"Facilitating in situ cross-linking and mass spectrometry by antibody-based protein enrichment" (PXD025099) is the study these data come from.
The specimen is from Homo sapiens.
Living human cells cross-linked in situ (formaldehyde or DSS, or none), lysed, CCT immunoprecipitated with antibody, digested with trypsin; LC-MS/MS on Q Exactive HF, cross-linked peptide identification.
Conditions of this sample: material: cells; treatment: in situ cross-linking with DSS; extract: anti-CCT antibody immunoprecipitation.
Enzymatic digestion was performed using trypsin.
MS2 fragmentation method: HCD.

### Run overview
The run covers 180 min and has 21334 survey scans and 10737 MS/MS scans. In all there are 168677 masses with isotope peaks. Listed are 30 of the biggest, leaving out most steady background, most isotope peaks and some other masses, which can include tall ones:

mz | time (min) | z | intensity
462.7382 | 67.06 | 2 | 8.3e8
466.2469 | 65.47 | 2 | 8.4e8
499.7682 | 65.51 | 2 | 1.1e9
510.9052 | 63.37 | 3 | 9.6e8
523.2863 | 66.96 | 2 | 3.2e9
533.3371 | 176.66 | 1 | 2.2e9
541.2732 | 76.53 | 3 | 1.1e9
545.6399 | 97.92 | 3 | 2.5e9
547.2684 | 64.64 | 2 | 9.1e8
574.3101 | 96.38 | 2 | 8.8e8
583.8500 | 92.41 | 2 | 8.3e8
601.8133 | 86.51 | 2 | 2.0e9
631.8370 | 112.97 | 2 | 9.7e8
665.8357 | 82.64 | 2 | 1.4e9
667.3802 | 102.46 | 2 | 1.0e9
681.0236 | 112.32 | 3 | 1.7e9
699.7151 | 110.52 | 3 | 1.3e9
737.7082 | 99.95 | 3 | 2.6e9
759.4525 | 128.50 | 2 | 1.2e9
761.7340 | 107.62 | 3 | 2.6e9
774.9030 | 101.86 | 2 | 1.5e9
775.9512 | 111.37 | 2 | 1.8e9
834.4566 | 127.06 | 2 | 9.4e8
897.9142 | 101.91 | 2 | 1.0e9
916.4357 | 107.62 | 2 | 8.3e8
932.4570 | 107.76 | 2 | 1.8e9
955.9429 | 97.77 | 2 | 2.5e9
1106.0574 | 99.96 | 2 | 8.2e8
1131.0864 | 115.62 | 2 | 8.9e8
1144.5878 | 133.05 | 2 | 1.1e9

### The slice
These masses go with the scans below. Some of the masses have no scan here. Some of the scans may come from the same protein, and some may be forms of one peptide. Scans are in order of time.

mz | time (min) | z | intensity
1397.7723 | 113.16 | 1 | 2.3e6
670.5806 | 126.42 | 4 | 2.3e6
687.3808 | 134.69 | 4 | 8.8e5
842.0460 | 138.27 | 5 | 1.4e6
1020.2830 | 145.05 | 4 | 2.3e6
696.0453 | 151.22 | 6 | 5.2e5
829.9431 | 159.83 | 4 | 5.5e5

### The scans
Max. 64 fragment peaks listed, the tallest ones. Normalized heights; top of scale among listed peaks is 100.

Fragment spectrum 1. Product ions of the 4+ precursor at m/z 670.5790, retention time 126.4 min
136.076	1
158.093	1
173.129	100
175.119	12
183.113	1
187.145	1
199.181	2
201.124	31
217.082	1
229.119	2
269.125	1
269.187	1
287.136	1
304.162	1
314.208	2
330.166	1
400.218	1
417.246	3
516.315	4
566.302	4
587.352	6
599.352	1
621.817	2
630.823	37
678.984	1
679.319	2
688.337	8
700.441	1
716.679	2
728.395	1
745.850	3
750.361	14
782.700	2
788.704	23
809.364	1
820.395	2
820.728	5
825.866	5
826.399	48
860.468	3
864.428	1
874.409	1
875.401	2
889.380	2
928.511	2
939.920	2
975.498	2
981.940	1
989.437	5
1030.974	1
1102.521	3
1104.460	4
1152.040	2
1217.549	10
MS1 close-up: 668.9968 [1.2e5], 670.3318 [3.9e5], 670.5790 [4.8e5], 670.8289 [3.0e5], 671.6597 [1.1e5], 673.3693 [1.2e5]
Plausible peptides:
  SLLDTLREVC[+57.0215]DDERDC[+57.0215]IAVLER via the M+2 peak	confident
Source protein: Serine/threonine-protein phosphatase 4 regulatory subunit 1 (PPP4R1, Q8TF05)
Peak assignments: 173.129: a2, 826.399: y20 3+, 630.823: y10 2+, 201.124: b2, 788.704: y19 3+, 750.361: y18 3+, 175.119: y1, 688.337: y11 2+, 587.352: y5, 989.437: b16 2+, 825.866: y13 2+, 516.315: y4, 566.302: y9 2+, 417.246: y3, 860.468: y7, 745.850: y12 2+, 716.679: y17 3+, 621.817: y10-H2O 2+, 314.208: b3, 875.401: y14 2+, 229.119: int. LD, 928.511: b8, 679.319: y16 3+ isotope, 975.498: y8, 939.920: y15 2+, 304.162: y2, 400.218: y3-NH3, 287.136: y2-NH3, 678.984: y16 3+, 158.093: y1-NH3, 183.113: b2-H2O, 330.166: int. LDT, 217.082: int. DT, 700.441: y6

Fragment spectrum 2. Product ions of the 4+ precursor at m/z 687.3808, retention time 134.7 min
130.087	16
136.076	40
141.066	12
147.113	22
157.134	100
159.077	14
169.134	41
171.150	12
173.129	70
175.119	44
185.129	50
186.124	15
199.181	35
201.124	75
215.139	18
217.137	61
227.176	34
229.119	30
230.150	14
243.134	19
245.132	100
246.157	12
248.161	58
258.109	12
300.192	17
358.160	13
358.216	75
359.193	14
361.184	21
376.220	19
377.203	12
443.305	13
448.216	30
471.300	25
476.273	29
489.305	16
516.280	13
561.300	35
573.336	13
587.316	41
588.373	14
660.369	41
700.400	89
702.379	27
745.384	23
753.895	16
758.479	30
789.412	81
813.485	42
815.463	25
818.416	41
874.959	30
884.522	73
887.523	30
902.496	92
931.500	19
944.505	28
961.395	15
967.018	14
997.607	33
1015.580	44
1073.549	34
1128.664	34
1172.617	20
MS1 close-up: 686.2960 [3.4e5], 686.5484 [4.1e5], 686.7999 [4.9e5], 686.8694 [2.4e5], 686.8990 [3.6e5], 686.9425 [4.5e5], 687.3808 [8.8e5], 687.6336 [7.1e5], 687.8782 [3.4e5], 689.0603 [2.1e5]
Plausible peptides:
  KTSQAALLALLEQELIERFDVETK via the M+1 peak	confident
Source protein: Serine/threonine-protein phosphatase 4 regulatory subunit 1 (PPP4R1, Q8TF05)
Peak assignments: 700.400: b7, 884.522: b9, 248.161: y2, 813.485: b8, 587.316: b6, 818.416: y13 2+, 997.607: b10, 874.959: y14 2+, 476.273: y4, 745.384: y12-NH3 2+, 147.113: y1, 931.500: y15 2+, 130.087: y1-NH3, 753.895: y12 2+, 230.150: b2, 359.193: y3-H2O, 967.018: y16 2+, 516.280: b5, 377.203: y3

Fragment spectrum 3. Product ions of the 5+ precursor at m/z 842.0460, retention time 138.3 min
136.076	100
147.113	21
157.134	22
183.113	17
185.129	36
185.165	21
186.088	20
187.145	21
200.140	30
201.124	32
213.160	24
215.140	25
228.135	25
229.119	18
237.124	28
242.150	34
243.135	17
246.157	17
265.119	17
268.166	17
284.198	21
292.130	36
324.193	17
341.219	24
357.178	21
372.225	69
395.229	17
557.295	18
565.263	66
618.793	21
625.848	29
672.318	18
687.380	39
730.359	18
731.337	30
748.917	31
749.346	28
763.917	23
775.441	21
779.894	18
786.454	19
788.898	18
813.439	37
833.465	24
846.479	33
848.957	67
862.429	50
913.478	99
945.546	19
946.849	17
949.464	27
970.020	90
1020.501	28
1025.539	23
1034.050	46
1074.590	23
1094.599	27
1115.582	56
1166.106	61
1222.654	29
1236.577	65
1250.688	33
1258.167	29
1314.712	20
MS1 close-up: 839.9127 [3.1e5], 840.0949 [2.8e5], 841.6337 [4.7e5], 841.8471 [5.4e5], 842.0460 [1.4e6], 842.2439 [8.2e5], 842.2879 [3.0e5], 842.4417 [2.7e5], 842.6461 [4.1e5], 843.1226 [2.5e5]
Plausible peptides:
  KTGDYPSLSATDIQVLALTYQLEAEFVGVSHLKQEPQK via the M+2 peak	confident
Source protein: RNA-binding protein NOB1 (NOB1, Q9ULX3)
Peak assignments: 136.076: imm Y, 913.478: y16 2+, 970.020: y17 2+, 372.225: y3, 848.957: y15 2+, 565.263: b5, 1236.577: b12, 1166.106: y20 2+, 1115.582: y19 2+, 862.429: b8, 1034.050: y18 2+, 813.439: y14 2+, 292.130: int. YQ, 185.129: int. LA, 242.150: int. IQ, 1250.688: y11, 201.124: int. SL, 748.917: y13 2+, 731.337: b7-H2O, 200.140: int. QV-CO, 1258.167: y22 2+, 625.848: y11 2+, 1222.654: y21 2+, 1020.501: b10, 749.346: b7, 237.124: int. TY-CO, 1094.599: y9, 949.464: b9, 215.140: int. LT, 228.135: int. QV, 213.160: int. VL, 341.219: int. IQV, 1025.539: y18-NH3 2+, 157.134: int. LA-CO, 284.198: int. VLA, 147.113: y1, 357.178: int. DIQ, 618.793: b12 2+, 185.165: int. VL-CO, 187.145: int. LT-CO, 1314.712: y23 2+, 229.119: int. DI, 788.898: b15 2+, 557.295: int. PSLSAT, 730.359: b14-H2O 2+, 779.894: b15-H2O 2+, 183.113: int. SL-H2O, 243.135: int. LE, 265.119: int. TY

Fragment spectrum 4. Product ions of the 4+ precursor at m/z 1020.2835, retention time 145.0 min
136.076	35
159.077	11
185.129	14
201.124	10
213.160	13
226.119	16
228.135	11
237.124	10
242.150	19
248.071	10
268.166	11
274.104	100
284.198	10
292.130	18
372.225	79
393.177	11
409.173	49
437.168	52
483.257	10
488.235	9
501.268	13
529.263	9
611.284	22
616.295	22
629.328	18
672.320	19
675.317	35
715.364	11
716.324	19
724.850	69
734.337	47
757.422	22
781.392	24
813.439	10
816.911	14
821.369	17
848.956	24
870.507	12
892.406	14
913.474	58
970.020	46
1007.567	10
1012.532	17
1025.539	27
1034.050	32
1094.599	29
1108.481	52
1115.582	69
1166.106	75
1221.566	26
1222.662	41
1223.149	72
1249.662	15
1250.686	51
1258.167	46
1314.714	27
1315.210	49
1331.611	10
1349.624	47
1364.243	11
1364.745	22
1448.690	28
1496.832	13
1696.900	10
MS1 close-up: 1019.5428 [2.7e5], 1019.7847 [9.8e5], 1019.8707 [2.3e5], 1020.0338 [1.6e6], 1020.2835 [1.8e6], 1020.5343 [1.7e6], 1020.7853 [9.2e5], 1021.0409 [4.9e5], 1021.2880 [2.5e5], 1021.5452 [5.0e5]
Plausible peptides:
  TGDYPSLSATDIQVLALTYQLEAEFVGVSHLKQEPQK via the M+2 peak	confident
Source protein: RNA-binding protein NOB1 (NOB1, Q9ULX3)
Peak assignments: 274.104: b3, 372.225: y3, 1166.106: y20 2+, 1115.582: y19 2+, 913.474: y16 2+, 1108.481: b11, 437.168: b4, 1250.686: y11, 409.173: a4, 1315.210: y23 2+ isotope, 1349.624: b13, 734.337: b7, 1258.167: y22 2+, 970.020: y17 2+, 136.076: imm Y, 1034.050: y18 2+, 1094.599: y9, 1448.690: b14, 1025.539: y18-NH3 2+, 1314.714: y23 2+, 1221.566: b12, 848.956: y15 2+, 757.422: y6, 1364.745: y24 2+ isotope, 716.324: b7-H2O, 242.150: int. IQ, 292.130: int. YQ, 629.328: y5, 821.369: b8, 226.119: int. PQ, 1249.662: y22-NH3 2+, 892.406: b9, 185.129: int. LA, 213.160: int. VL, 1496.832: y13, 501.268: y4, 870.507: y7, 393.177: int. TYQ, 228.135: int. QV, 1364.243: y24 2+, 159.077: b2, 1007.567: y8, 1331.611: b13-H2O, 201.124: int. SL, 1696.900: y15, 483.257: y4-H2O, 813.439: y14 2+, 284.198: int. VLA

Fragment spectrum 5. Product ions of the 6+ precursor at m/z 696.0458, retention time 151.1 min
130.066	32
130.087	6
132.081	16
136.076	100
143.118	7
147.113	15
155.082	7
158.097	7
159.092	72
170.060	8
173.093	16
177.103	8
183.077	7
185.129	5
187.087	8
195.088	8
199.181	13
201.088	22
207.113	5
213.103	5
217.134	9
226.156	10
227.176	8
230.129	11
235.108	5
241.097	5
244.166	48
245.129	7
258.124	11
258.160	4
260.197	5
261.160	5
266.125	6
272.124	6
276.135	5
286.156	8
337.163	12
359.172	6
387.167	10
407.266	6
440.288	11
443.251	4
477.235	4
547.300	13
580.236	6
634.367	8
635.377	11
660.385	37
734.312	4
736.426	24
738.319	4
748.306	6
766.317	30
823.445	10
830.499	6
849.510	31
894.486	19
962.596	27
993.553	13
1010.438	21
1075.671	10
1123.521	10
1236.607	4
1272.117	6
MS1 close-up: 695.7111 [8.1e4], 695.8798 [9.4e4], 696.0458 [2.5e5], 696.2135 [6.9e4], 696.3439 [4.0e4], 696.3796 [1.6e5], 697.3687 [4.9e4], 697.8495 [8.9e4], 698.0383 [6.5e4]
Plausible peptides:
  GHAAPILYAVWAEAGFLAEAELLNLRKISSDLDGHPVPK via the M+2 peak	probable
Source protein: Transketolase (TKT, P29401)
Peak assignments: 136.076: imm Y, 159.092: imm W, 244.166: y2, 660.385: b7, 201.088: int. AE, 894.486: b9, 173.093: int. AE-CO, 147.113: y1, 993.553: b10, 199.181: int. IL-CO, 547.300: b6, 337.163: b4, 230.129: int. WA-CO, 258.124: int. WA, 440.288: y4, 635.377: y6 isotope, 226.156: y2-H2O, 823.445: b8, 387.167: int. WAE, 227.176: int. IL, 286.156: int. VW, 634.367: y6, 195.088: b2, 183.077: int. AE-H2O, 266.125: b3, 130.087: y1-NH3, 272.124: int. AEA, 276.135: int. AGF, 235.108: int. YA, 207.113: int. YA-CO, 261.160: int. FL, 185.129: int. LA, 258.160: int. VW-CO

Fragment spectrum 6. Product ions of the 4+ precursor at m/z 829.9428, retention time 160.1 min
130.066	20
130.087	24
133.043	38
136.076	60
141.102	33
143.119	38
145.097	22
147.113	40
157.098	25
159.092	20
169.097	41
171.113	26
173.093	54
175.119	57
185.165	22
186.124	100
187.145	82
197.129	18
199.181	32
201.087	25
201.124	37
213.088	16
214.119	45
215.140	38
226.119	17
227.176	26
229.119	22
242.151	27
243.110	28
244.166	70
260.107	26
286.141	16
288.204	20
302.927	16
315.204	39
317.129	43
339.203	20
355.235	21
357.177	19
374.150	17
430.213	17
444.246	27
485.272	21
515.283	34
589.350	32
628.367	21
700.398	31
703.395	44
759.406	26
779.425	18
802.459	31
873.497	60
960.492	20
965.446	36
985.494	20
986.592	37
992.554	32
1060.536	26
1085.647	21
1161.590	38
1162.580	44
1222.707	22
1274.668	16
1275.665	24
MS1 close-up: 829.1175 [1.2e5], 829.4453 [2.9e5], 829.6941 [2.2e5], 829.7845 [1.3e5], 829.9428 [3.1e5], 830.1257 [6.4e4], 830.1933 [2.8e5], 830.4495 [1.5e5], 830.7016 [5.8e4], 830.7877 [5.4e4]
Plausible peptides:
  VGC[+57.0215]LTTDFAMQNVLLQMGLHVLAVNGMLIR via the M+2 peak	probable
Source protein: RNA-binding protein NOB1 (NOB1, Q9ULX3)
Peak assignments: 873.497: y8, 175.119: y1, 703.395: y6, 317.129: b3, 133.043: imm C(cam), 986.592: y9, 965.446: b9, 589.350: y5, 802.459: y7, 157.098: b2, 1222.707: y11, 1085.647: y10, 355.235: int. LLQ, 288.204: y2, 430.213: b4, 374.150: int. MQN

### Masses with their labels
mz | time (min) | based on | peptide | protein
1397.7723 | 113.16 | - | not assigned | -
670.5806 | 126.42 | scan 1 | SLLDTLREVC[+57.0215]DDERDC[+57.0215]IAVLER via the M+2 peak | PPP4R1
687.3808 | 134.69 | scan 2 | KTSQAALLALLEQELIERFDVETK via the M+1 peak | PPP4R1
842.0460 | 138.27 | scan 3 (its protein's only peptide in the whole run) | KTGDYPSLSATDIQVLALTYQLEAEFVGVSHLKQEPQK via the M+2 peak | NOB1 (rests on one peptide)
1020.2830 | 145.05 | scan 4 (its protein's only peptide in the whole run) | TGDYPSLSATDIQVLALTYQLEAEFVGVSHLKQEPQK via the M+2 peak | NOB1 (rests on one peptide)
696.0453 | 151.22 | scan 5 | GHAAPILYAVWAEAGFLAEAELLNLRKISSDLDGHPVPK via the M+2 peak | TKT
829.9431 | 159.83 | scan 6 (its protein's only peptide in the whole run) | VGC[+57.0215]LTTDFAMQNVLLQMGLHVLAVNGMLIR via the M+2 peak | NOB1 (rests on one peptide)

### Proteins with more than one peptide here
- Scans 1 and 2: 2 peptides of Serine/threonine-protein phosphatase 4 regulatory subunit 1 (PPP4R1, Q8TF05). These scans cover residues 69-90 and 149-172 of its 950 residues.
- Scans 3, 4 and 6: 3 peptides of RNA-binding protein NOB1 (NOB1, Q9ULX3). These scans cover residues 72-109 and 232-261 of its 412 residues.